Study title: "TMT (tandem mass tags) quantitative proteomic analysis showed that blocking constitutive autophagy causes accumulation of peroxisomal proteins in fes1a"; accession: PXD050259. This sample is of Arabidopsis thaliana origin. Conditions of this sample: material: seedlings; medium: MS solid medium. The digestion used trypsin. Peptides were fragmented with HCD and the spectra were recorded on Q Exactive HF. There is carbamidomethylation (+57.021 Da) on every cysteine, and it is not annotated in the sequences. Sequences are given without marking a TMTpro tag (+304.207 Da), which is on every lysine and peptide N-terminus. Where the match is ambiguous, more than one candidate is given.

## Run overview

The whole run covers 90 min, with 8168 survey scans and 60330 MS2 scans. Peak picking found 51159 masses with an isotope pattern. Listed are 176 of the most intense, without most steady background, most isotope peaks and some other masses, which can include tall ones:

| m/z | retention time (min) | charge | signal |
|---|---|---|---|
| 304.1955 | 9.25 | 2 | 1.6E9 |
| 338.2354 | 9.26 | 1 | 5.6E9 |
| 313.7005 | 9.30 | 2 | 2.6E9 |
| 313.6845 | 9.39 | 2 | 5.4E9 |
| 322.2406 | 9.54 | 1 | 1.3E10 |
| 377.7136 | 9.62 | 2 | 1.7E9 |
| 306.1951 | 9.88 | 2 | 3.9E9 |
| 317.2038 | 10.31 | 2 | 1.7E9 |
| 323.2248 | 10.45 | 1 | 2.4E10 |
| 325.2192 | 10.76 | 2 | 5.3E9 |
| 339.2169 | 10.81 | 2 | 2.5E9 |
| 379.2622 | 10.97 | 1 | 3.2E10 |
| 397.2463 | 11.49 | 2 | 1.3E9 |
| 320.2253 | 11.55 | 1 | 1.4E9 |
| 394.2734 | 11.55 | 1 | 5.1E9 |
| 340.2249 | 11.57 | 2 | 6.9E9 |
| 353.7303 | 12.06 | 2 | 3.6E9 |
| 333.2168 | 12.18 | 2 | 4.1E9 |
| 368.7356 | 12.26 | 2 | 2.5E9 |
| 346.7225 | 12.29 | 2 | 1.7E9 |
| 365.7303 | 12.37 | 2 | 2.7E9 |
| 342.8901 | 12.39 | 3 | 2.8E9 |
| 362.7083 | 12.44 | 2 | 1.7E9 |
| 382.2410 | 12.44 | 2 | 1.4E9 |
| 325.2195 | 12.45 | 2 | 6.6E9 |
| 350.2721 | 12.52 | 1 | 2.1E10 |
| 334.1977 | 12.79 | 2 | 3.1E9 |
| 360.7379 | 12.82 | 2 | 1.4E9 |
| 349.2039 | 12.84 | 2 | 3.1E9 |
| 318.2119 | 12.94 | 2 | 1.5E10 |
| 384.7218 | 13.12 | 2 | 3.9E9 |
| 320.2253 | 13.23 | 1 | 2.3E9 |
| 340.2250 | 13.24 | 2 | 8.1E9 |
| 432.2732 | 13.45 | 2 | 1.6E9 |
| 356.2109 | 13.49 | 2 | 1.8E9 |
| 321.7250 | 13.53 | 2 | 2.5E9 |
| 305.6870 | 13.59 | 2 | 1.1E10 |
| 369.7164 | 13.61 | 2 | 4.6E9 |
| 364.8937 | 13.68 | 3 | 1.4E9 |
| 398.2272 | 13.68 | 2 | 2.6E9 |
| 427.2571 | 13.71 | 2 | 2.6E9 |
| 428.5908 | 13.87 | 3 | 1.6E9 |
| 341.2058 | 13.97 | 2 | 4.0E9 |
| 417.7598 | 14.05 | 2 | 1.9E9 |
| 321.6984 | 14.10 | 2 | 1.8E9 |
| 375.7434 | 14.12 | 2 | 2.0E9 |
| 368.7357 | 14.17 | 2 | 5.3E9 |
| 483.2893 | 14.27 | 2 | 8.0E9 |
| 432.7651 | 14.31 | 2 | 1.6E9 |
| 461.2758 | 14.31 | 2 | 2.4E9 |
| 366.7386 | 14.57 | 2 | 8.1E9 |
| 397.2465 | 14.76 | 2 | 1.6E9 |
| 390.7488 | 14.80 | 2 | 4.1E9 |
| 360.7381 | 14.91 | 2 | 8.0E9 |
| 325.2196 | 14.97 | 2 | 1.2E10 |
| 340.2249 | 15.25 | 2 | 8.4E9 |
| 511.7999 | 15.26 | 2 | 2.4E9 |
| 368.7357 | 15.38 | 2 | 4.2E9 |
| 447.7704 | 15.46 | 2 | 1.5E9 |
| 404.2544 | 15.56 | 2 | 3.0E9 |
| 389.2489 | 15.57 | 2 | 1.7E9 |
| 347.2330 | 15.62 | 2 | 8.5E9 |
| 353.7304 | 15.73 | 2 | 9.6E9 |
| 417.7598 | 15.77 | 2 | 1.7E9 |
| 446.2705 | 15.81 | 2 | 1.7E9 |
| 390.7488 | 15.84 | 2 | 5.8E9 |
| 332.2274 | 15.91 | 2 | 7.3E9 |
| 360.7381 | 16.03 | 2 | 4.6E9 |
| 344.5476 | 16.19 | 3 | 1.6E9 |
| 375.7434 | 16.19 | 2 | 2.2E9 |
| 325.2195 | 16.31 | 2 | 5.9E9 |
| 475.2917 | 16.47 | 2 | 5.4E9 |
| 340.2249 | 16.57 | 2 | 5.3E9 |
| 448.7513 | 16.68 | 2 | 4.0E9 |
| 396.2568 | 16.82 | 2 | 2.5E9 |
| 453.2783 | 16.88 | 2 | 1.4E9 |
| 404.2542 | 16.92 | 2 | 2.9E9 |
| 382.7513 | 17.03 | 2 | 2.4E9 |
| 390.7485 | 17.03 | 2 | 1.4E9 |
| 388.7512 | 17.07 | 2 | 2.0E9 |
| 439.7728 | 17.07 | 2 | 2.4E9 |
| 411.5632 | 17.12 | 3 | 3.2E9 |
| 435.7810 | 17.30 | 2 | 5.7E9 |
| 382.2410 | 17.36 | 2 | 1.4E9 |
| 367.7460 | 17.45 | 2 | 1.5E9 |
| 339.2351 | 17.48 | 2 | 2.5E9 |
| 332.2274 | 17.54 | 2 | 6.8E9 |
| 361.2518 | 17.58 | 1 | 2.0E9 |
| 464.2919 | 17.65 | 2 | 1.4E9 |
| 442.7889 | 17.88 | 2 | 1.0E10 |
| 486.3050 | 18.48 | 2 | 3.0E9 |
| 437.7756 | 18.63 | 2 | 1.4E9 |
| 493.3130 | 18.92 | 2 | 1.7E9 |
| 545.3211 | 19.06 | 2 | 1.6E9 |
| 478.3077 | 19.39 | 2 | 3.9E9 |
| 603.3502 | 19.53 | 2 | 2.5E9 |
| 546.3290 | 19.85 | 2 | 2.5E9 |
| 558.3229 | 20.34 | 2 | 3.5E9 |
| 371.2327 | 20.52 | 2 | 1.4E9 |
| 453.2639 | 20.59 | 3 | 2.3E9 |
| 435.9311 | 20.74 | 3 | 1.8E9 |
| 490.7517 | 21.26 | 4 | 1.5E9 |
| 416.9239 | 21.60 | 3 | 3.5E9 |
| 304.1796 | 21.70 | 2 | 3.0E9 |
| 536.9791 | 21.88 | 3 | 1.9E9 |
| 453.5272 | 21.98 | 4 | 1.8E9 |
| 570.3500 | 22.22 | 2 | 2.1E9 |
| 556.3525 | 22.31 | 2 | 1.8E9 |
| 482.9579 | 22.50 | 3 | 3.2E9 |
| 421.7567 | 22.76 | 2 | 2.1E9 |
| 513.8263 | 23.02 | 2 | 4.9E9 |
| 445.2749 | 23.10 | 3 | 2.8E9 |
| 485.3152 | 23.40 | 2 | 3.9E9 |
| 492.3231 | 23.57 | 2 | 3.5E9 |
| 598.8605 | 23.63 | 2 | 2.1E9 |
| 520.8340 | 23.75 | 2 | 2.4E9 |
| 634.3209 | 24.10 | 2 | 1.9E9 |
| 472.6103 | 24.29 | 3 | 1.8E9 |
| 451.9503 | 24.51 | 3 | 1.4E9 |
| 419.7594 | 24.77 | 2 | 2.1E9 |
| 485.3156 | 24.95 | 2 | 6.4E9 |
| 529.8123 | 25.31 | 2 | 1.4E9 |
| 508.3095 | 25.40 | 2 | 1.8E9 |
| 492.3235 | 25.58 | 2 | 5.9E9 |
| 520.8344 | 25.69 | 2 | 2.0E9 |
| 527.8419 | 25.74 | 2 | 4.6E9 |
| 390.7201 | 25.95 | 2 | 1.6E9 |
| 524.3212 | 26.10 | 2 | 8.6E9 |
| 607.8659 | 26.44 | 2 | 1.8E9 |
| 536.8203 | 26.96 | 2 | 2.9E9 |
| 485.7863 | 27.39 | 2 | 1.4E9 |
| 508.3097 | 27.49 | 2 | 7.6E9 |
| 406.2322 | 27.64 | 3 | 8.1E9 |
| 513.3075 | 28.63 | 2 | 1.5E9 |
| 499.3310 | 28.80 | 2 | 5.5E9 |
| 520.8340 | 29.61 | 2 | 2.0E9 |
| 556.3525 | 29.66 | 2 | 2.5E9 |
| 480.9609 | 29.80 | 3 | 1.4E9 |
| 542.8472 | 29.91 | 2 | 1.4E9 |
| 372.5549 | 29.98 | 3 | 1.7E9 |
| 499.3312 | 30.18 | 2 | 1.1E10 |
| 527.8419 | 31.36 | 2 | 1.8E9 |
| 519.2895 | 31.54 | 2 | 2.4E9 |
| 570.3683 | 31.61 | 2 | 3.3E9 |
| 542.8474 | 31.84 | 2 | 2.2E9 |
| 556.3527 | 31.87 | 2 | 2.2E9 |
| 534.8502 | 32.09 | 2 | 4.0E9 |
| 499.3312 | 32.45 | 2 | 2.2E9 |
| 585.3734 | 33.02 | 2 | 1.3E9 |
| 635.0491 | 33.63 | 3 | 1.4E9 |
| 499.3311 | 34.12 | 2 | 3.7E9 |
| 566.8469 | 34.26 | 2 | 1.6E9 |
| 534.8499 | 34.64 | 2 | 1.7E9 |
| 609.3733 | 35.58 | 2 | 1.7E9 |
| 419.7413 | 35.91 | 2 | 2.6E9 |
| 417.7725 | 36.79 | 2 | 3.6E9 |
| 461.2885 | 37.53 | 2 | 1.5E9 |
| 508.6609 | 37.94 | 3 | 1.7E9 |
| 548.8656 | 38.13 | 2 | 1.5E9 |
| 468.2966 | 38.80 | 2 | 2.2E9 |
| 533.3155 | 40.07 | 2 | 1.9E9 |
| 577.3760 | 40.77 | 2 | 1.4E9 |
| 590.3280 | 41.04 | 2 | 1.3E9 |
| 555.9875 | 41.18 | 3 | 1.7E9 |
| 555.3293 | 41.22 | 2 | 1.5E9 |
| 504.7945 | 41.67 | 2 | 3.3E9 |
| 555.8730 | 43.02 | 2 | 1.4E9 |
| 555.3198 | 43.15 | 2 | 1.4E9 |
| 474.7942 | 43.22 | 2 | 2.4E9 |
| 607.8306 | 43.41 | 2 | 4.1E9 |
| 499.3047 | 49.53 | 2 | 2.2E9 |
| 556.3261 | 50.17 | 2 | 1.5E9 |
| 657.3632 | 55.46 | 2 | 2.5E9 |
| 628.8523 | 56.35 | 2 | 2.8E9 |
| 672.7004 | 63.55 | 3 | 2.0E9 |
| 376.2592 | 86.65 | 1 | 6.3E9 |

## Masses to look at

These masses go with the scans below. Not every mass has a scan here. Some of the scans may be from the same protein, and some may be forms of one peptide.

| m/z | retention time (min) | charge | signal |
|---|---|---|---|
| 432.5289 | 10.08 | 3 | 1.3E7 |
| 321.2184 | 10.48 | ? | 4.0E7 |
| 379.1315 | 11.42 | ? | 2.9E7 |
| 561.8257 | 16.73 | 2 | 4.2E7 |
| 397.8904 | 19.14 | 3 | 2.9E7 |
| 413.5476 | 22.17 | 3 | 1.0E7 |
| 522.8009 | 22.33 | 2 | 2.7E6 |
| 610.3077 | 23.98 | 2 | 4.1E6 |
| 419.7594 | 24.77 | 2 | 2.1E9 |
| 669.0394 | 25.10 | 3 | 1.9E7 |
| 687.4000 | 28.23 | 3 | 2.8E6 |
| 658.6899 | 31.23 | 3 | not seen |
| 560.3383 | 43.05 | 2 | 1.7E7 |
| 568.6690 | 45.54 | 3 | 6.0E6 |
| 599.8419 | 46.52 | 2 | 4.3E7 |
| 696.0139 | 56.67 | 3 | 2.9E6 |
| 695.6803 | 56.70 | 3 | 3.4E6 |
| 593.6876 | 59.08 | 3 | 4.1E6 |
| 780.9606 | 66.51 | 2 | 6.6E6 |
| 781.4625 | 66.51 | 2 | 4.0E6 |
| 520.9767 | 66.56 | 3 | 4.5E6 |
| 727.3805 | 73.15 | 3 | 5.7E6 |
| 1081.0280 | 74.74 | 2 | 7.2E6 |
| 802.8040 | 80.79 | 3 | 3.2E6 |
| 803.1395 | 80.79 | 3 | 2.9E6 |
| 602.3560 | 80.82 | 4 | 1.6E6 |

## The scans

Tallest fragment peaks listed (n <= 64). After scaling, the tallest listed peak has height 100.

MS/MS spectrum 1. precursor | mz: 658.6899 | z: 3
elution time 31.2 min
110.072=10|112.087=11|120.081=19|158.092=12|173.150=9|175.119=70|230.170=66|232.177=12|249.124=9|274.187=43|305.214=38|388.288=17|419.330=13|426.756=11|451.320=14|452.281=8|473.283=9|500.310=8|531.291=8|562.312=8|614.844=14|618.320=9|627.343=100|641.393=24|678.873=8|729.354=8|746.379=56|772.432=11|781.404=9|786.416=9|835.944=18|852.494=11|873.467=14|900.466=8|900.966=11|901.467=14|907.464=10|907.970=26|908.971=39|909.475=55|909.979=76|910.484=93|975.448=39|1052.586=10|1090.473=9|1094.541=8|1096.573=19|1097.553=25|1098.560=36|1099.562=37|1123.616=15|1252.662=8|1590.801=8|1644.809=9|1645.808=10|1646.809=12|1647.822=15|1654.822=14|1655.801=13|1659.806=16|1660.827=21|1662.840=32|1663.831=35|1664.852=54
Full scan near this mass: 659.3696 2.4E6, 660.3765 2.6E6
Proposed peptide: FKDNDQSQEVR, very strong, 99%
Fragment ions: 112.087 (imm(R-NH3)), 120.081 (imm(F)), 158.092 (y(1)-NH3), 175.119 (y(1)), 274.187 (y(2)), 305.214 (intact tag), 452.281 (b(1)), 500.310 (b(3)++), 531.291 (y(4)), 614.844 (b(5)++), 618.320 (y(5)), 678.873 (b(6)++), 729.354 (y(6)-NH3), 746.379 (y(6)), 786.416 (b(8)++), 900.466 (b(10)++), 900.966 (b(10)++ isotope), 901.467 (b(10)++ 2nd isotope), 975.448 (y(8)), 1090.473 (y(9))

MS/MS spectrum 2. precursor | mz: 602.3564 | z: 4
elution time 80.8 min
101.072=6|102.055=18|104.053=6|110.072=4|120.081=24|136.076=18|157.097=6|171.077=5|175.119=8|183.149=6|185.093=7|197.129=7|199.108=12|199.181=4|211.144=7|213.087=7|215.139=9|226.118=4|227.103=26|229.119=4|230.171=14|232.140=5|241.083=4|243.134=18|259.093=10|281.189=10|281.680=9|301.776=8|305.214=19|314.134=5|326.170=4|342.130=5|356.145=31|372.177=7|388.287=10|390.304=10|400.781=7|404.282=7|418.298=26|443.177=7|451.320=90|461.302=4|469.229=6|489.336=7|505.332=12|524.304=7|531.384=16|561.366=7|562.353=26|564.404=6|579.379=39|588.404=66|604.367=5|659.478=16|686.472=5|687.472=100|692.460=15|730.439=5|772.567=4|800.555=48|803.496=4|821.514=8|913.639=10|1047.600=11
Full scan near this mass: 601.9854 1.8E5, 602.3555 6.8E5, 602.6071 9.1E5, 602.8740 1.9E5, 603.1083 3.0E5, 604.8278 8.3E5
Proposed peptide: LLGVILEETSPEELQK, very strong, 99%
Fragment ions: 101.072 (imm(Q)), 102.055 (imm(E)), 157.097 (internal GV), 185.093 (internal SP), 199.108 (internal PE-CO), 215.139 (internal LE-CO), 227.103 (internal PE), 241.083 (internal EE-H2O), 243.134 (internal LE), 259.093 (internal EE), 281.680 (y(2)-NH3++), 305.214 (intact tag), 314.134 (internal SPE), 356.145 (internal PEE), 372.177 (internal LEE), 390.304 (a(1)), 418.298 (b(1)), 443.177 (internal SPEE), 451.320 (y(1)), 469.229 (internal PEEL), 524.304 (y(6)++), 531.384 (b(2)), 561.366 (y(2)-H2O), 562.353 (y(2)-NH3), 579.379 (y(2)), 588.404 (b(3)), 659.478 (a(4)), 687.472 (b(4)), 692.460 (y(3)), 772.567 (a(5)), 800.555 (b(5)), 803.496 (y(4)-H2O), 913.639 (b(6)), 1047.600 (y(6))

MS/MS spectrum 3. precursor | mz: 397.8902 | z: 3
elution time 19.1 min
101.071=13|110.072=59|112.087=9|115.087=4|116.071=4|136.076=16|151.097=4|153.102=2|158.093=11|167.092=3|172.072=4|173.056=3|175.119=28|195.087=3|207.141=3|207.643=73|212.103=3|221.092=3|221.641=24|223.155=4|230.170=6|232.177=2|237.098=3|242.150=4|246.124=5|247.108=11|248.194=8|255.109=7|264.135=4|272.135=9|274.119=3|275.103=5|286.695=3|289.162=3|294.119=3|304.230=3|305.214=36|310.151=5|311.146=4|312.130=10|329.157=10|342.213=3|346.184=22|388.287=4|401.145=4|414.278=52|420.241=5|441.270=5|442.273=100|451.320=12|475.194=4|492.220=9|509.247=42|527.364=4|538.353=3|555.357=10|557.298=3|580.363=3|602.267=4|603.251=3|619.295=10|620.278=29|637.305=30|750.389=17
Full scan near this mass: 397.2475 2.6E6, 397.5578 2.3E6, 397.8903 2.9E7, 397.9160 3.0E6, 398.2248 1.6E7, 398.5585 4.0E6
Proposed peptide: HIQYGNR, very strong, 99%
Fragment ions: 101.071 (imm(Q)), 110.072 (imm(H)), 112.087 (imm(R-NH3)), 136.076 (imm(Y)), 158.093 (y(1)-NH3), 172.072 (internal GN), 175.119 (y(1)), 221.092 (internal YG), 221.641 (b(1)++), 242.150 (internal IQ), 272.135 (y(2)-NH3), 289.162 (y(2)), 305.214 (intact tag), 329.157 (y(3)-NH3), 342.213 (b(3)++), 346.184 (y(3)), 414.278 (a(1)), 442.273 (b(1)), 492.220 (y(4)-NH3), 509.247 (y(4)), 527.364 (a(2)), 555.357 (b(2)), 620.278 (y(5)-NH3), 637.305 (y(5)), 750.389 (y(6))

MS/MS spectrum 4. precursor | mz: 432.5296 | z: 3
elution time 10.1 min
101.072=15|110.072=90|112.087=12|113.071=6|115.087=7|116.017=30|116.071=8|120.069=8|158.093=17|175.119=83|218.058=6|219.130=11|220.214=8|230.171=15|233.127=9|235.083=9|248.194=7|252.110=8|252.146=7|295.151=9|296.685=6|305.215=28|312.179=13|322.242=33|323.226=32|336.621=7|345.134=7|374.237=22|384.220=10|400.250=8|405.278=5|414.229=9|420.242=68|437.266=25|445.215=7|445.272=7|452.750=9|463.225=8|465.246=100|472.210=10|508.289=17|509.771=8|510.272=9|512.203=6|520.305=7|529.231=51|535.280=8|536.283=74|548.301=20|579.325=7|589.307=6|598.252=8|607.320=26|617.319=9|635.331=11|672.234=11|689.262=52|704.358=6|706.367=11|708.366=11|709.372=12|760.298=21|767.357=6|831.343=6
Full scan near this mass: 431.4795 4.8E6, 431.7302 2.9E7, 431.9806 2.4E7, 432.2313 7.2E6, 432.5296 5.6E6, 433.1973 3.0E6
Proposed peptide: CAACGCHR, very strong, 99%
Fragment ions: 110.072 (imm(H)), 112.087 (imm(R-NH3)), 158.093 (y(1)-NH3), 175.119 (y(1)), 218.058 (internal CG), 295.151 (y(2)-NH3), 305.215 (intact tag), 312.179 (y(2)), 336.621 (y(5)-NH3++), 345.134 (y(5)++), 465.246 (b(1)), 472.210 (y(3)), 508.289 (a(2)), 512.203 (y(4)-NH3), 529.231 (y(4)), 536.283 (b(2)), 579.325 (a(3)), 589.307 (b(3)-H2O), 607.320 (b(3)), 672.234 (y(5)-NH3), 689.262 (y(5)), 760.298 (y(6)), 767.357 (b(4)), 831.343 (y(7))

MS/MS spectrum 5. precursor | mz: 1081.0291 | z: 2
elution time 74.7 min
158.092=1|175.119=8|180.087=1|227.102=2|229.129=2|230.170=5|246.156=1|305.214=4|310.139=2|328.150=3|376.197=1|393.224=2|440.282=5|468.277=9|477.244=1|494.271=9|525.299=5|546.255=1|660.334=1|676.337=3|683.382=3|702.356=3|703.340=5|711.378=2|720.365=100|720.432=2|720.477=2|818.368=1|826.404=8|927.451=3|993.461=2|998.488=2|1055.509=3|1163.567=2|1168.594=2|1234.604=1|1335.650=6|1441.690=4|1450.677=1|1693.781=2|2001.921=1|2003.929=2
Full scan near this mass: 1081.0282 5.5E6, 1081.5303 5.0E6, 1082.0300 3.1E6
Proposed peptide: unidentified

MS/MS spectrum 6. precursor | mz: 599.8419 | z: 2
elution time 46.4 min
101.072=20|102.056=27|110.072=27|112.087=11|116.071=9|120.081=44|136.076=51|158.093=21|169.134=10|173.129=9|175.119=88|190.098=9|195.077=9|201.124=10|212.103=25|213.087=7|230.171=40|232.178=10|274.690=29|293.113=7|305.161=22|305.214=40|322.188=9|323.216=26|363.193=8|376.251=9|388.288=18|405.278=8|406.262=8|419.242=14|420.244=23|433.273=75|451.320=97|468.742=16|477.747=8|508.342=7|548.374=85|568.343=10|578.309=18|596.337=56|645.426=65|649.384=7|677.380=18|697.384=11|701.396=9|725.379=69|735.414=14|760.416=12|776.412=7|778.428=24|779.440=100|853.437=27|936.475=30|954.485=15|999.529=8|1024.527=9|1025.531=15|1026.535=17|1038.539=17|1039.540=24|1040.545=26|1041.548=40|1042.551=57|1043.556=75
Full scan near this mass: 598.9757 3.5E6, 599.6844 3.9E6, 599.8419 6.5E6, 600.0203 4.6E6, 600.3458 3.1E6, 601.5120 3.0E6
Proposed peptide: DTGVTVFR, very strong, 99%
Fragment ions: 112.087 (imm(R-NH3)), 120.081 (imm(F)), 158.093 (y(1)-NH3), 175.119 (y(1)), 305.161 (y(2)-NH3), 305.214 (intact tag), 322.188 (y(2)), 420.244 (b(1)), 578.309 (b(3)), 649.384 (a(4)), 677.380 (b(4)), 760.416 (b(5)-H2O), 778.428 (b(5)), 779.440 (y(7))

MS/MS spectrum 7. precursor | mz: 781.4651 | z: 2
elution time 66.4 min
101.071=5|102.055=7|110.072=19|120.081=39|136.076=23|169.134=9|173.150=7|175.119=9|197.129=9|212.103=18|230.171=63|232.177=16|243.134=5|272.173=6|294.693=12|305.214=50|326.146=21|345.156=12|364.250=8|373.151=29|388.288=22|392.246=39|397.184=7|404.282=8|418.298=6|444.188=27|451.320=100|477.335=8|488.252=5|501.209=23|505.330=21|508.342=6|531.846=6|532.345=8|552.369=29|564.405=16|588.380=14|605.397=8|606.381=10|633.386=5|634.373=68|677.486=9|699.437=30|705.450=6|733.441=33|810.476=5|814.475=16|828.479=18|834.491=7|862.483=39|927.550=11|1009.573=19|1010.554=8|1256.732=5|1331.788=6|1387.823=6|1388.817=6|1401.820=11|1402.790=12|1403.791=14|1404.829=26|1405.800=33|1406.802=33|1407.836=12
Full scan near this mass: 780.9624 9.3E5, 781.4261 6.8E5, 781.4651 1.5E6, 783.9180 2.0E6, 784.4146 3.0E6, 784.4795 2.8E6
Proposed peptide: SLEVEFTK at M+1, very strong, 99%
Fragment ions: 102.055 (imm(E)), 120.081 (imm(F)), 243.134 (internal LE), 305.214 (intact tag), 364.250 (a(1)), 392.246 (b(1)), 451.320 (y(1)), 477.335 (a(2)), 505.330 (b(2)), 552.369 (y(2)), 606.381 (a(3)), 634.373 (b(3)), 699.437 (y(3)), 705.450 (a(4)), 733.441 (b(4)), 810.476 (y(4)-H2O), 828.479 (y(4)), 834.491 (a(5)), 862.483 (b(5)), 927.550 (y(5))

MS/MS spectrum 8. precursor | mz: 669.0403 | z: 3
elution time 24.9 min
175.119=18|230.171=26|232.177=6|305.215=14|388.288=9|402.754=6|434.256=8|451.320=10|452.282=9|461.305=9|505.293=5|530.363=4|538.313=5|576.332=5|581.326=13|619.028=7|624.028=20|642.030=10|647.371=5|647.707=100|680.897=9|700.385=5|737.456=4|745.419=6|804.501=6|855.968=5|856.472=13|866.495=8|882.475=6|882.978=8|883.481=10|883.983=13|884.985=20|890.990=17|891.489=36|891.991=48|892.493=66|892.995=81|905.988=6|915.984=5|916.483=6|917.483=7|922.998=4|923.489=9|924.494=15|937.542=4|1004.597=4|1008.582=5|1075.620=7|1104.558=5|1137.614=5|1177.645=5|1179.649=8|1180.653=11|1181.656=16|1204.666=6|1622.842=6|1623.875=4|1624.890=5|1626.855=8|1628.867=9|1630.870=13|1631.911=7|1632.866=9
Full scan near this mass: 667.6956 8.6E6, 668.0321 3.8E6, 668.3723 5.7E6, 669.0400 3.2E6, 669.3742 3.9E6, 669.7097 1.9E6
Proposed peptide: not identified

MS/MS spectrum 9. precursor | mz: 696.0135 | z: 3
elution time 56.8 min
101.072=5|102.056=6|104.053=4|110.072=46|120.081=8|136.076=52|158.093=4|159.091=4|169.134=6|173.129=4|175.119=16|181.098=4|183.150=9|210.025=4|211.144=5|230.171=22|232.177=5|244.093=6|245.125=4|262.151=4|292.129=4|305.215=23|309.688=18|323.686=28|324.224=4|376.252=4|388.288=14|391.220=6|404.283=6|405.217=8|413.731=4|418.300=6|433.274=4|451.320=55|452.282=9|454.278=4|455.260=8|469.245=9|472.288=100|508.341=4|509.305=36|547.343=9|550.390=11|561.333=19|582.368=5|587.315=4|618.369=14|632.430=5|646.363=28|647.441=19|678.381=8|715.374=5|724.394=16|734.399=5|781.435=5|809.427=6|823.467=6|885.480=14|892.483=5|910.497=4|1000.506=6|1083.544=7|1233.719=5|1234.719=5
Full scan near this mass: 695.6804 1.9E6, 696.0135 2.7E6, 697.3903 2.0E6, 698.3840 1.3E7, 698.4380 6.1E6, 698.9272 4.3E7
Proposed peptide: FGHYQM(+15.99)DGLQDPLSR at M+2, very strong, 99%
Fragment ions: 101.072 (imm(Q)), 104.053 (imm(M)), 110.072 (imm(H)), 120.081 (imm(F)), 136.076 (imm(Y)), 158.093 (y(1)-NH3), 175.119 (y(1)), 183.150 (internal PL-CO), 211.144 (internal PL), 244.093 (internal QD), 245.125 (y(2)-NH3), 262.151 (y(2)), 292.129 (internal YQ), 305.215 (intact tag), 323.686 (b(3)++), 405.217 (b(4)++), 452.282 (b(1)), 454.278 (y(4)-H2O), 455.260 (y(4)-NH3), 469.245 (b(5)++), 472.288 (y(4)), 509.305 (b(2)), 587.315 (y(5)), 618.369 (a(3)), 646.363 (b(3)), 715.374 (y(6)), 781.435 (a(4)), 809.427 (b(4)), 885.480 (y(8)), 1000.506 (y(9)), 1083.544 (y(10)-CH4SO)

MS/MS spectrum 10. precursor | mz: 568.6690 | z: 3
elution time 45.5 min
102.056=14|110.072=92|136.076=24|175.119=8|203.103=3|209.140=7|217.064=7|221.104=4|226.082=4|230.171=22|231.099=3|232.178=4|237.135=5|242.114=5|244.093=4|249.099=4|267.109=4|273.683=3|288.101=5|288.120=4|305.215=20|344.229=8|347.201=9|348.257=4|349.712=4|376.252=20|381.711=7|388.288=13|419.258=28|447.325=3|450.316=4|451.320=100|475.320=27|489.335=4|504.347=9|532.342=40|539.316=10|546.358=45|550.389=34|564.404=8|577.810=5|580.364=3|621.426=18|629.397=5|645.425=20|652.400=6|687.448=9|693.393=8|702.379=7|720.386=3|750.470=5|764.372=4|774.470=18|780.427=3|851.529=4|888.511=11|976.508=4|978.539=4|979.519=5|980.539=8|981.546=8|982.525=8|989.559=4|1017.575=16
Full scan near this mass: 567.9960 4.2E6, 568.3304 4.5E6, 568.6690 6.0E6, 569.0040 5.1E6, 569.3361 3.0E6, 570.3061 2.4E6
Proposed peptide: NILENEHVK, very strong, 99%
Fragment ions: 102.056 (imm(E)), 110.072 (imm(H)), 209.140 (internal HV-CO), 226.082 (internal EN-H2O), 237.135 (internal HV), 244.093 (internal EN), 249.099 (internal EH-H2O), 267.109 (internal EH), 305.215 (intact tag), 344.229 (y(3)++), 419.258 (b(1)), 451.320 (y(1)), 504.347 (a(2)), 532.342 (b(2)), 550.389 (y(2)), 577.810 (b(7)++), 645.425 (b(3)), 687.448 (y(3)), 774.470 (b(4)), 888.511 (b(5))
Likely interfering peptide: AVAM(+15.99)SATEGLK [z=3] - 475.320 (b(2)), 546.358 (b(3)), 564.404 (y(2)), 621.426 (y(3)), 693.393 (b(4)), 750.470 (y(4)), 780.427 (b(5))

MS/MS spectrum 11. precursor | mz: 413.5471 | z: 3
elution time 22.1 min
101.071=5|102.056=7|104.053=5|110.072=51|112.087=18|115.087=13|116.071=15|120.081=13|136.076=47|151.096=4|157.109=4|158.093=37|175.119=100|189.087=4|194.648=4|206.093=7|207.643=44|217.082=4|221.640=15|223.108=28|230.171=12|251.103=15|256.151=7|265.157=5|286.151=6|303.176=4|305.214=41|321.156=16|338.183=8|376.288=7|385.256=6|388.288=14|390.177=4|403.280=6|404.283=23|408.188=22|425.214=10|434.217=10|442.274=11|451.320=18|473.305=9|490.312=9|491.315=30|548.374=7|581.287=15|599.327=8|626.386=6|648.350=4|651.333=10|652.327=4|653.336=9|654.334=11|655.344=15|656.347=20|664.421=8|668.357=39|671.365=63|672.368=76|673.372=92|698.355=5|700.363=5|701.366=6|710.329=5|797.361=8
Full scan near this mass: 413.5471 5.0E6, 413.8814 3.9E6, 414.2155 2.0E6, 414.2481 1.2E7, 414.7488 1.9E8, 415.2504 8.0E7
Proposed peptide: HSEFMQR, very strong, 99%
Fragment ions: 101.071 (imm(Q)), 102.056 (imm(E)), 104.053 (imm(M)), 110.072 (imm(H)), 112.087 (imm(R-NH3)), 120.081 (imm(F)), 157.109 (y(1)-H2O), 158.093 (y(1)-NH3), 175.119 (y(1)), 221.640 (b(1)++), 256.151 (b(2)-H2O++), 265.157 (b(2)++), 286.151 (y(2)-NH3), 303.176 (y(2)), 305.214 (intact tag), 390.177 (y(6)-H2O++), 434.217 (y(3)), 442.274 (b(1)), 581.287 (y(4)), 710.329 (y(5)), 797.361 (y(6))

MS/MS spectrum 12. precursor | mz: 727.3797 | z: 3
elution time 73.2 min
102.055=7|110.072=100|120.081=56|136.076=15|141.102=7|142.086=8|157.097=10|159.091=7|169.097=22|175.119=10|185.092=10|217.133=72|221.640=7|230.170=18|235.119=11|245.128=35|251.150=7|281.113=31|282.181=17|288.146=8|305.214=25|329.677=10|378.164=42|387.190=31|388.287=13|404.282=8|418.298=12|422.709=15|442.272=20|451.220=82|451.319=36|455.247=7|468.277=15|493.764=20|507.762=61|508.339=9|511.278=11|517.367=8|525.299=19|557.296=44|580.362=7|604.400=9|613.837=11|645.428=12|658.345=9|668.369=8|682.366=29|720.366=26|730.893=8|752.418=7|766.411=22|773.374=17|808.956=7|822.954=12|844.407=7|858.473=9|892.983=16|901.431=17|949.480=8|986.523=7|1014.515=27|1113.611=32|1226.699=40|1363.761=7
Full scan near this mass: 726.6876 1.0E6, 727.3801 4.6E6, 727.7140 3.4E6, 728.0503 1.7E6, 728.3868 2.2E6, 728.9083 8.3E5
Proposed peptide: HTDDAGLVLHPALASPFD, very strong, 99%
Fragment ions: 110.072 (imm(H)), 120.081 (imm(F)), 141.102 (internal PA-CO), 157.097 (internal SP-CO), 169.097 (internal PA), 185.092 (internal SP), 217.133 (internal PF-CO), 221.640 (b(1)++), 235.119 (internal HP), 245.128 (internal PF), 251.150 (internal LH), 281.113 (y(2)), 282.181 (internal PAL), 305.214 (intact tag), 329.677 (b(3)++), 378.164 (y(3)), 387.190 (b(4)++), 422.709 (b(5)++), 442.272 (b(1)), 451.220 (b(6)++), 507.762 (b(7)++), 557.296 (b(8)++), 613.837 (b(9)++), 658.345 (b(3)), 682.366 (b(10)++), 730.893 (b(11)++), 766.411 (b(12)++), 773.374 (b(4)), 822.954 (b(13)++), 844.407 (b(5)), 858.473 (b(14)++), 892.983 (b(15)-H2O++), 901.431 (b(6)), 986.523 (a(7)), 1014.515 (b(7))

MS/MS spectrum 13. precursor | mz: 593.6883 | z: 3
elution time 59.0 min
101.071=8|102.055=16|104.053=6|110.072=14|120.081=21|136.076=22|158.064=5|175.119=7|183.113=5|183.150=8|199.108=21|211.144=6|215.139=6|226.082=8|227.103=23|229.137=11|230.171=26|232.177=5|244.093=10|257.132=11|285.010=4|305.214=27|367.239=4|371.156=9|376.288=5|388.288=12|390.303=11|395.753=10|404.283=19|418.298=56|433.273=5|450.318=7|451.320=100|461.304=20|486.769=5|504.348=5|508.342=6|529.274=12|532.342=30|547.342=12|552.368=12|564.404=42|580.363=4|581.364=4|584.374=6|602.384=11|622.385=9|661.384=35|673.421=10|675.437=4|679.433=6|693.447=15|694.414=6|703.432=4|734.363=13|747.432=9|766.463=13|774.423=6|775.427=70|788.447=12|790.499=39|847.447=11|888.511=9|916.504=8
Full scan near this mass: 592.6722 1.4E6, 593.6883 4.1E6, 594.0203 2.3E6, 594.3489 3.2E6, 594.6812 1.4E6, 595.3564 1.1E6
Proposed peptide: VGAENITPELK, very strong, 99%
Fragment ions: 102.055 (imm(E)), 199.108 (internal TP), 215.139 (internal IT), 226.082 (internal EN-H2O), 227.103 (internal PE), 244.093 (internal EN), 305.214 (intact tag), 376.288 (a(1)), 395.753 (y(4)++), 404.283 (b(1)), 451.320 (y(1)), 461.304 (b(2)), 504.348 (a(3)), 532.342 (b(3)), 564.404 (y(2)), 661.384 (b(4)), 675.437 (y(3)-H2O), 693.447 (y(3)), 747.432 (a(5)), 775.427 (b(5)), 790.499 (y(4)), 888.511 (b(6))

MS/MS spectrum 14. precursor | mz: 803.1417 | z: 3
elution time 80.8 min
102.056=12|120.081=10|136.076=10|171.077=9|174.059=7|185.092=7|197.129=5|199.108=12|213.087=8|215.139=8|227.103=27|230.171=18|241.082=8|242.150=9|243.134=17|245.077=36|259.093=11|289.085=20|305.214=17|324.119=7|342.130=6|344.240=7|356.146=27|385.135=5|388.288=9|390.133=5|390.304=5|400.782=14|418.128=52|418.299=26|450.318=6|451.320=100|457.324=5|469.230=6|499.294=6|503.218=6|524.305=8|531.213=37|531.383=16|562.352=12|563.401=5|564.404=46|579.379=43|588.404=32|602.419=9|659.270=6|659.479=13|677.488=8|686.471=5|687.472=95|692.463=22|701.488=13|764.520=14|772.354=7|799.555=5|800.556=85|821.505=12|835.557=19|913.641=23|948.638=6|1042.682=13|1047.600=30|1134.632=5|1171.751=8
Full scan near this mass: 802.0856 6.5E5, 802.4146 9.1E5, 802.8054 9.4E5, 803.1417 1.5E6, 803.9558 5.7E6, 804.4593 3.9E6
Proposed peptide: LLGVILEETSPEELQK at M+1, very strong, 99%
Fragment ions: 102.056 (imm(E)), 185.092 (internal SP), 199.108 (internal PE-CO), 215.139 (internal LE-CO), 227.103 (internal PE), 241.082 (internal EE-H2O), 242.150 (internal LQ), 243.134 (internal LE), 259.093 (internal EE), 305.214 (intact tag), 356.146 (internal PEE), 390.304 (a(1)), 418.299 (b(1)), 451.320 (y(1)), 469.230 (internal PEEL), 524.305 (y(6)++), 531.383 (b(2)), 562.352 (y(2)-NH3), 579.379 (y(2)), 588.404 (b(3)), 659.479 (a(4)), 687.472 (b(4)), 692.463 (y(3)), 800.556 (b(5)), 821.505 (y(4)), 913.641 (b(6)), 1042.682 (b(7)), 1047.600 (y(6)), 1134.632 (y(7))

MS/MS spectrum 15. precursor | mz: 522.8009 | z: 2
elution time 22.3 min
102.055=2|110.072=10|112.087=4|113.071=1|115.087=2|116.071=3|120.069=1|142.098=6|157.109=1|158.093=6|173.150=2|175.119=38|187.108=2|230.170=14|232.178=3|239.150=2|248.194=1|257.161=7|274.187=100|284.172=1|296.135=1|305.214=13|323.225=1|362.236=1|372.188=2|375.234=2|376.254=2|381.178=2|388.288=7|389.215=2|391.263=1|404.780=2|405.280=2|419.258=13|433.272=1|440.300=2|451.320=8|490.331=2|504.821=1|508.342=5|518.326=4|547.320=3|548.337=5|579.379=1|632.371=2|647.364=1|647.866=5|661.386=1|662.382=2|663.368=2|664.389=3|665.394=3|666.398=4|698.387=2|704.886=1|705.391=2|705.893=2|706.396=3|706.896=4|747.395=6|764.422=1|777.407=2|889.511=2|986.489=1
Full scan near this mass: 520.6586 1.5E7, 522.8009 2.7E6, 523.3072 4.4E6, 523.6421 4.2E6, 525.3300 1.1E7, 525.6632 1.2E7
Proposed peptide: unassigned

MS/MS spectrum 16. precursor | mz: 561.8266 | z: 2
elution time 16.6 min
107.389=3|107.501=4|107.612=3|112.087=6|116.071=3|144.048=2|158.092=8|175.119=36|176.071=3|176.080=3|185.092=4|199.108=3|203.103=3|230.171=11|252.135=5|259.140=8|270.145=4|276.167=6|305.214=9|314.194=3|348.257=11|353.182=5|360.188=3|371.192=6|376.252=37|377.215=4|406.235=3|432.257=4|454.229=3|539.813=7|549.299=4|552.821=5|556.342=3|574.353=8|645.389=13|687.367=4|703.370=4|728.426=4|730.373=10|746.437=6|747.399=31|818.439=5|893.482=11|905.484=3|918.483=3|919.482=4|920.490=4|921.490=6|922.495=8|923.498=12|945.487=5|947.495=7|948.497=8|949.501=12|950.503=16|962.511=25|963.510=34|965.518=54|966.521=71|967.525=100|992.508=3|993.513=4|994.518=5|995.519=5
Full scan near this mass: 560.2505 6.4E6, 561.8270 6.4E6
Proposed peptide: APTATTTR, very strong, 99%
Fragment ions: 112.087 (imm(R-NH3)), 158.092 (y(1)-NH3), 175.119 (y(1)), 252.135 (internal PTA-H2O), 259.140 (y(2)-NH3), 270.145 (internal PTA), 276.167 (y(2)), 305.214 (intact tag), 348.257 (a(1)), 360.188 (y(3)-NH3), 371.192 (internal PTAT), 376.252 (b(1)), 377.215 (y(3)), 549.299 (y(5)), 552.821 (p-H2O++), 556.342 (b(3)-H2O), 574.353 (b(3)), 645.389 (b(4)), 728.426 (b(5)-H2O), 730.373 (y(7)-NH3), 746.437 (b(5)), 747.399 (y(7))

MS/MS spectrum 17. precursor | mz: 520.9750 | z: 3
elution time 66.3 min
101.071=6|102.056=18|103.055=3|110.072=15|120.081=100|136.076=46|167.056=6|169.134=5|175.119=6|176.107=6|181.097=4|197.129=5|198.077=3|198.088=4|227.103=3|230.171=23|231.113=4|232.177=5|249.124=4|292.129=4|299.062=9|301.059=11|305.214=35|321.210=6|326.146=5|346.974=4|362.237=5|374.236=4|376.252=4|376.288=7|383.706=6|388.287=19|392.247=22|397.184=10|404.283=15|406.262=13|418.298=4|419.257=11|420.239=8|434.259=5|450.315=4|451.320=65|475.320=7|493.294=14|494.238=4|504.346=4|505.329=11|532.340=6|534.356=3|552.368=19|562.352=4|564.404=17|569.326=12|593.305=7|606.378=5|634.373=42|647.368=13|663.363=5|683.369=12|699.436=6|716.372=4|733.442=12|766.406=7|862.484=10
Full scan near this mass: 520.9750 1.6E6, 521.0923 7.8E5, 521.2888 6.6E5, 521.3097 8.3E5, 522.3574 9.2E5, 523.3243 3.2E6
Proposed peptide: SLEVEFTK, very strong, 99%
Fragment ions: 102.056 (imm(E)), 120.081 (imm(F)), 305.214 (intact tag), 392.247 (b(1)), 451.320 (y(1)), 505.329 (b(2)), 534.356 (y(2)-H2O), 552.368 (y(2)), 606.378 (a(3)), 634.373 (b(3)), 699.436 (y(3)), 733.442 (b(4)), 862.484 (b(5))

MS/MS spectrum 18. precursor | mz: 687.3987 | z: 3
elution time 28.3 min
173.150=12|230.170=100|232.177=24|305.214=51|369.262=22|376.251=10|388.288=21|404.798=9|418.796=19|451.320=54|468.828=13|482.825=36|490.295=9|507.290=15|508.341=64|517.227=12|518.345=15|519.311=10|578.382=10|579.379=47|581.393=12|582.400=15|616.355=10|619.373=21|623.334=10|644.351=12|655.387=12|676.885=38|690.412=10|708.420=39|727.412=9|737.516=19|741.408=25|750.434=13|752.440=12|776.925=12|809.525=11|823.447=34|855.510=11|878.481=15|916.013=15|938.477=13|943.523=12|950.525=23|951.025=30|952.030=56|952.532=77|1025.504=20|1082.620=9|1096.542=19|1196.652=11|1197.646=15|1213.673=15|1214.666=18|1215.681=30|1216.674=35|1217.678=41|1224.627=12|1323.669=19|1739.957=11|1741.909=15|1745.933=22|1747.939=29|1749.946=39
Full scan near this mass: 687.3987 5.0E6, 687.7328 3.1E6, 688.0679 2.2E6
Proposed peptide: KVQASDDEAGK, very strong, 99%
Fragment ions: 305.214 (intact tag), 369.262 (b(1)++), 418.796 (b(2)++), 451.320 (y(1)), 482.825 (b(3)++), 508.341 (y(2)), 518.345 (b(4)++), 579.379 (y(3)), 619.373 (b(6)++), 676.885 (b(7)++), 690.412 (y(4)-H2O), 708.420 (y(4)), 737.516 (b(1)), 741.408 (b(8)++), 776.925 (b(9)++), 823.447 (y(5)), 938.477 (y(6)), 1025.504 (y(7)), 1096.542 (y(8)), 1323.669 (y(10))

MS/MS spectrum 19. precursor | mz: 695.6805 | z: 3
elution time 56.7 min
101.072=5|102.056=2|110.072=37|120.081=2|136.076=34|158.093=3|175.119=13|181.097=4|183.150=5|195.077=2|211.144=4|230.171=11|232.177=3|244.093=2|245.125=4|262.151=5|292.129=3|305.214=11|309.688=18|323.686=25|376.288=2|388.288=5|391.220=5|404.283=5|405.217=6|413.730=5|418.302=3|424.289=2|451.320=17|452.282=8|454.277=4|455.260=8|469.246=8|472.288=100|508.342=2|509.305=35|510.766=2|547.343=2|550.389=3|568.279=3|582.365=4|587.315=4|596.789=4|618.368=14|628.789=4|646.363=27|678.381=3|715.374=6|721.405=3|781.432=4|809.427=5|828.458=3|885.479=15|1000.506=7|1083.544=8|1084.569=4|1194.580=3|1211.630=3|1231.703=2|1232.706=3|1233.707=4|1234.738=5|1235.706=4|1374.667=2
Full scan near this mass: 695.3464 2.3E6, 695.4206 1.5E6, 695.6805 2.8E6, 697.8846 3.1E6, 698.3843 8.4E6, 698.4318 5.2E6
Proposed peptide: FGHYQM(+15.99)DGLQDPLSR at M+1, very strong, 99%
Fragment ions: 101.072 (imm(Q)), 110.072 (imm(H)), 120.081 (imm(F)), 136.076 (imm(Y)), 158.093 (y(1)-NH3), 175.119 (y(1)), 183.150 (internal PL-CO), 211.144 (internal PL), 244.093 (internal QD), 245.125 (y(2)-NH3), 262.151 (y(2)), 292.129 (internal YQ), 305.214 (intact tag), 323.686 (b(3)++), 405.217 (b(4)++), 424.289 (a(1)), 452.282 (b(1)), 454.277 (y(4)-H2O), 455.260 (y(4)-NH3), 469.246 (b(5)++), 472.288 (y(4)), 509.305 (b(2)), 587.315 (y(5)), 618.368 (a(3)), 628.789 (b(8)++), 646.363 (b(3)), 715.374 (y(6)), 781.432 (a(4)), 809.427 (b(4)), 828.458 (y(7)), 885.479 (y(8)), 1000.506 (y(9)), 1083.544 (y(10)-CH4SO), 1374.667 (y(12)-CH4SO)

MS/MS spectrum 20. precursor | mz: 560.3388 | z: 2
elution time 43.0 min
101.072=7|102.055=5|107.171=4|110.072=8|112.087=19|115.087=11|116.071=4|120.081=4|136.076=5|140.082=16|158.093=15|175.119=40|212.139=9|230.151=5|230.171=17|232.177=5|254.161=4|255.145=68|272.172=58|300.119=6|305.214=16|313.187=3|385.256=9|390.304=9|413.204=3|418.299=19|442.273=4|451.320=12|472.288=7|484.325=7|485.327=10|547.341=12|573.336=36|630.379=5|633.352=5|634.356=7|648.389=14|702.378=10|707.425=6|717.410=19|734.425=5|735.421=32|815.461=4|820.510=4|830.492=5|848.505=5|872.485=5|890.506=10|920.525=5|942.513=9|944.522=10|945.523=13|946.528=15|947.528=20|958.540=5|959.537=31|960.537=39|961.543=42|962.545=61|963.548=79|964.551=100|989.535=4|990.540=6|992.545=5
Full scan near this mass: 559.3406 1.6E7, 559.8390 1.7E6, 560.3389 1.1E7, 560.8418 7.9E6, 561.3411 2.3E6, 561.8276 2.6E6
Proposed peptide: IETSIPR, very strong, 99%
Fragment ions: 102.055 (imm(E)), 112.087 (imm(R-NH3)), 158.093 (y(1)-NH3), 175.119 (y(1)), 254.161 (y(2)-H2O), 255.145 (y(2)-NH3), 272.172 (y(2)), 305.214 (intact tag), 385.256 (y(3)), 390.304 (a(1)), 418.299 (b(1)), 472.288 (y(4)), 547.341 (b(2)), 573.336 (y(5)), 630.379 (b(3)-H2O), 648.389 (b(3)), 702.378 (y(6)), 707.425 (a(4)), 717.410 (b(4)-H2O), 735.421 (b(4)), 820.510 (a(5)), 830.492 (b(5)-H2O), 848.505 (b(5))

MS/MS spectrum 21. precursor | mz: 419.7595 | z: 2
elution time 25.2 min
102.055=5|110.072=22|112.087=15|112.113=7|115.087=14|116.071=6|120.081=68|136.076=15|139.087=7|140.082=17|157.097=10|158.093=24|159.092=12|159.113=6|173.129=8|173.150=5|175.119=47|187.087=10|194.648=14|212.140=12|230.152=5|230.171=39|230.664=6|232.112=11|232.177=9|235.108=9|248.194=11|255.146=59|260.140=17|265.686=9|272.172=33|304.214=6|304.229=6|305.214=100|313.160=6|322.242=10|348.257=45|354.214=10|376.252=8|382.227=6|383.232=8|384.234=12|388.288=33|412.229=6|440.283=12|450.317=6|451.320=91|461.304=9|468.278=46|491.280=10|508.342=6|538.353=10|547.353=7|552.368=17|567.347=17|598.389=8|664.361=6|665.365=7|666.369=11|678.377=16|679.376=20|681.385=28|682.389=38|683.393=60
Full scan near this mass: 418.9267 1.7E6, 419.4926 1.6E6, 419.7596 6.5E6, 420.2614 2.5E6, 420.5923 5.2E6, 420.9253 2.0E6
Proposed peptide: no reliable match

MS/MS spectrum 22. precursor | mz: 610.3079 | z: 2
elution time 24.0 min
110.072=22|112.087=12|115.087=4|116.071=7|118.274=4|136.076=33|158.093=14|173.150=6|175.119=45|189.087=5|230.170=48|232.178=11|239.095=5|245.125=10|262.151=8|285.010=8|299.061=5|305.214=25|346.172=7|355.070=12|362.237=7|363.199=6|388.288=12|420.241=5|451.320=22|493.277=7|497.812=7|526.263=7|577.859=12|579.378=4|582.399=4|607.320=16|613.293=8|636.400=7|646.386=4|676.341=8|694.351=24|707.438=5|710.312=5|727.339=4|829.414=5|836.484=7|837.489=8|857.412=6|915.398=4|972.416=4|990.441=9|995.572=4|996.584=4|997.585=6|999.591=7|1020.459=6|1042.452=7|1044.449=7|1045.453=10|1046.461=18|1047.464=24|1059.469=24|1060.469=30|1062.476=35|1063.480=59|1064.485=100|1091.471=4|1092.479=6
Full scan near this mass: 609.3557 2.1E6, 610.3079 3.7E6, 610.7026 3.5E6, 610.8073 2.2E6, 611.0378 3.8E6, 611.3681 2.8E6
Proposed peptide: GMNSYTSR, very strong, 99%
Fragment ions: 112.087 (imm(R-NH3)), 136.076 (imm(Y)), 158.093 (y(1)-NH3), 175.119 (y(1)), 245.125 (y(2)-NH3), 262.151 (y(2)), 305.214 (intact tag), 346.172 (y(3)-NH3), 362.237 (b(1)), 363.199 (y(3)), 493.277 (b(2)), 526.263 (y(4)), 607.320 (b(3)), 613.293 (y(5)), 676.341 (b(4)-H2O), 694.351 (b(4)), 710.312 (y(6)-NH3), 727.339 (y(6)), 857.412 (b(5))

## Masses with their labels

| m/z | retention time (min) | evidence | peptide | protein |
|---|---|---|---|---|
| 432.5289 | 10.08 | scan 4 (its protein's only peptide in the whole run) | CAACGCHR | ZHD10 (or a close relative) (rests on one peptide) |
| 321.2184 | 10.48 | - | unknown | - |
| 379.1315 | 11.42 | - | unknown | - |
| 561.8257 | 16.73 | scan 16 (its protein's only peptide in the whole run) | APTATTTR | Transmembrane protein, (DUF1191) (Q8L9G2) (rests on one peptide) |
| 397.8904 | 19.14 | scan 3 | HIQYGNR | Large ribosomal subunit protein bL28m (A0A7G2F7A4) |
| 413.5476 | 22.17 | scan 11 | HSEFMQR | Transmembrane protein (A0A1I9LQC2) |
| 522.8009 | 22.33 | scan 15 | unknown | - |
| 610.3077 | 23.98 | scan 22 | GMNSYTSR | Transmembrane protein (A0A1I9LQC2) |
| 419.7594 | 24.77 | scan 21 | unknown | - |
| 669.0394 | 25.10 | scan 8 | unknown | - |
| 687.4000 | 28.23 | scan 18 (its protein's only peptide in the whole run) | KVQASDDEAGK | At2g25520 (rests on one peptide) |
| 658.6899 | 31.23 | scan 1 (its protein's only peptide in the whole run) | FKDNDQSQEVR | CTF2B (A0A178VVT9) (rests on one peptide) |
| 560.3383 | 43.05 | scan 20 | IETSIPR | PEL1 |
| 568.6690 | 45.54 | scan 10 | NILENEHVK | PEL1 |
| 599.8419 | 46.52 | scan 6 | DTGVTVFR | SFR2 |
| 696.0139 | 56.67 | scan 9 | FGHYQM(+15.99)DGLQDPLSR at M+2 | SFR2 |
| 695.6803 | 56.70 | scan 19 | FGHYQM(+15.99)DGLQDPLSR at M+1 | SFR2 |
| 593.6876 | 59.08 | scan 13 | VGAENITPELK | Large ribosomal subunit protein bL28m (A0A7G2F7A4) |
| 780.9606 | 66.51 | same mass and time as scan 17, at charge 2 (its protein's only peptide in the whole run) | SLEVEFTK | SPP (rests on one peptide) |
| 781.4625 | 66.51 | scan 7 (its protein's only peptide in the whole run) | SLEVEFTK at M+1 | SPP (rests on one peptide) |
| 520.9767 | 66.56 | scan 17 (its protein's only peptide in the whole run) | SLEVEFTK | SPP (rests on one peptide) |
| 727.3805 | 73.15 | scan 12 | HTDDAGLVLHPALASPFD | SFR2 |
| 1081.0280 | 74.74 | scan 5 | unknown | - |
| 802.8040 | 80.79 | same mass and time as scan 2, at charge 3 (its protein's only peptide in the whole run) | LLGVILEETSPEELQK | PEX22 (rests on one peptide) |
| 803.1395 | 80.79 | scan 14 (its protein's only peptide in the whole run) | LLGVILEETSPEELQK at M+1 | PEX22 (rests on one peptide) |
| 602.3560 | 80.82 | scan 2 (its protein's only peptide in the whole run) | LLGVILEETSPEELQK | PEX22 (rests on one peptide) |

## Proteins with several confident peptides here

- Scans 3 and 13: 2 peptides of Large ribosomal subunit protein bL28m (AT9943_LOCUS17218, A0A7G2F7A4). These scans cover residues 16-26 and 52-58 of its 235 residues.
- Scans 6, 9, 12 and 19: 3 peptides of Galactolipid galactosyltransferase SFR2, chloroplastic (SFR2, Q93Y07). These scans cover residues 166-173, 568-582 and 605-622 of its 622 residues.
- Scans 10 and 20: 2 peptides of Protein PELOTA 1 (PEL1, Q9ZT87). These scans cover residues 87-95 and 163-169 of its 378 residues.
- Scans 11 and 22: 2 peptides of Transmembrane protein (At3g28720, A0A1I9LQC2). These scans cover residues 429-436 and 637-643 of its 736 residues.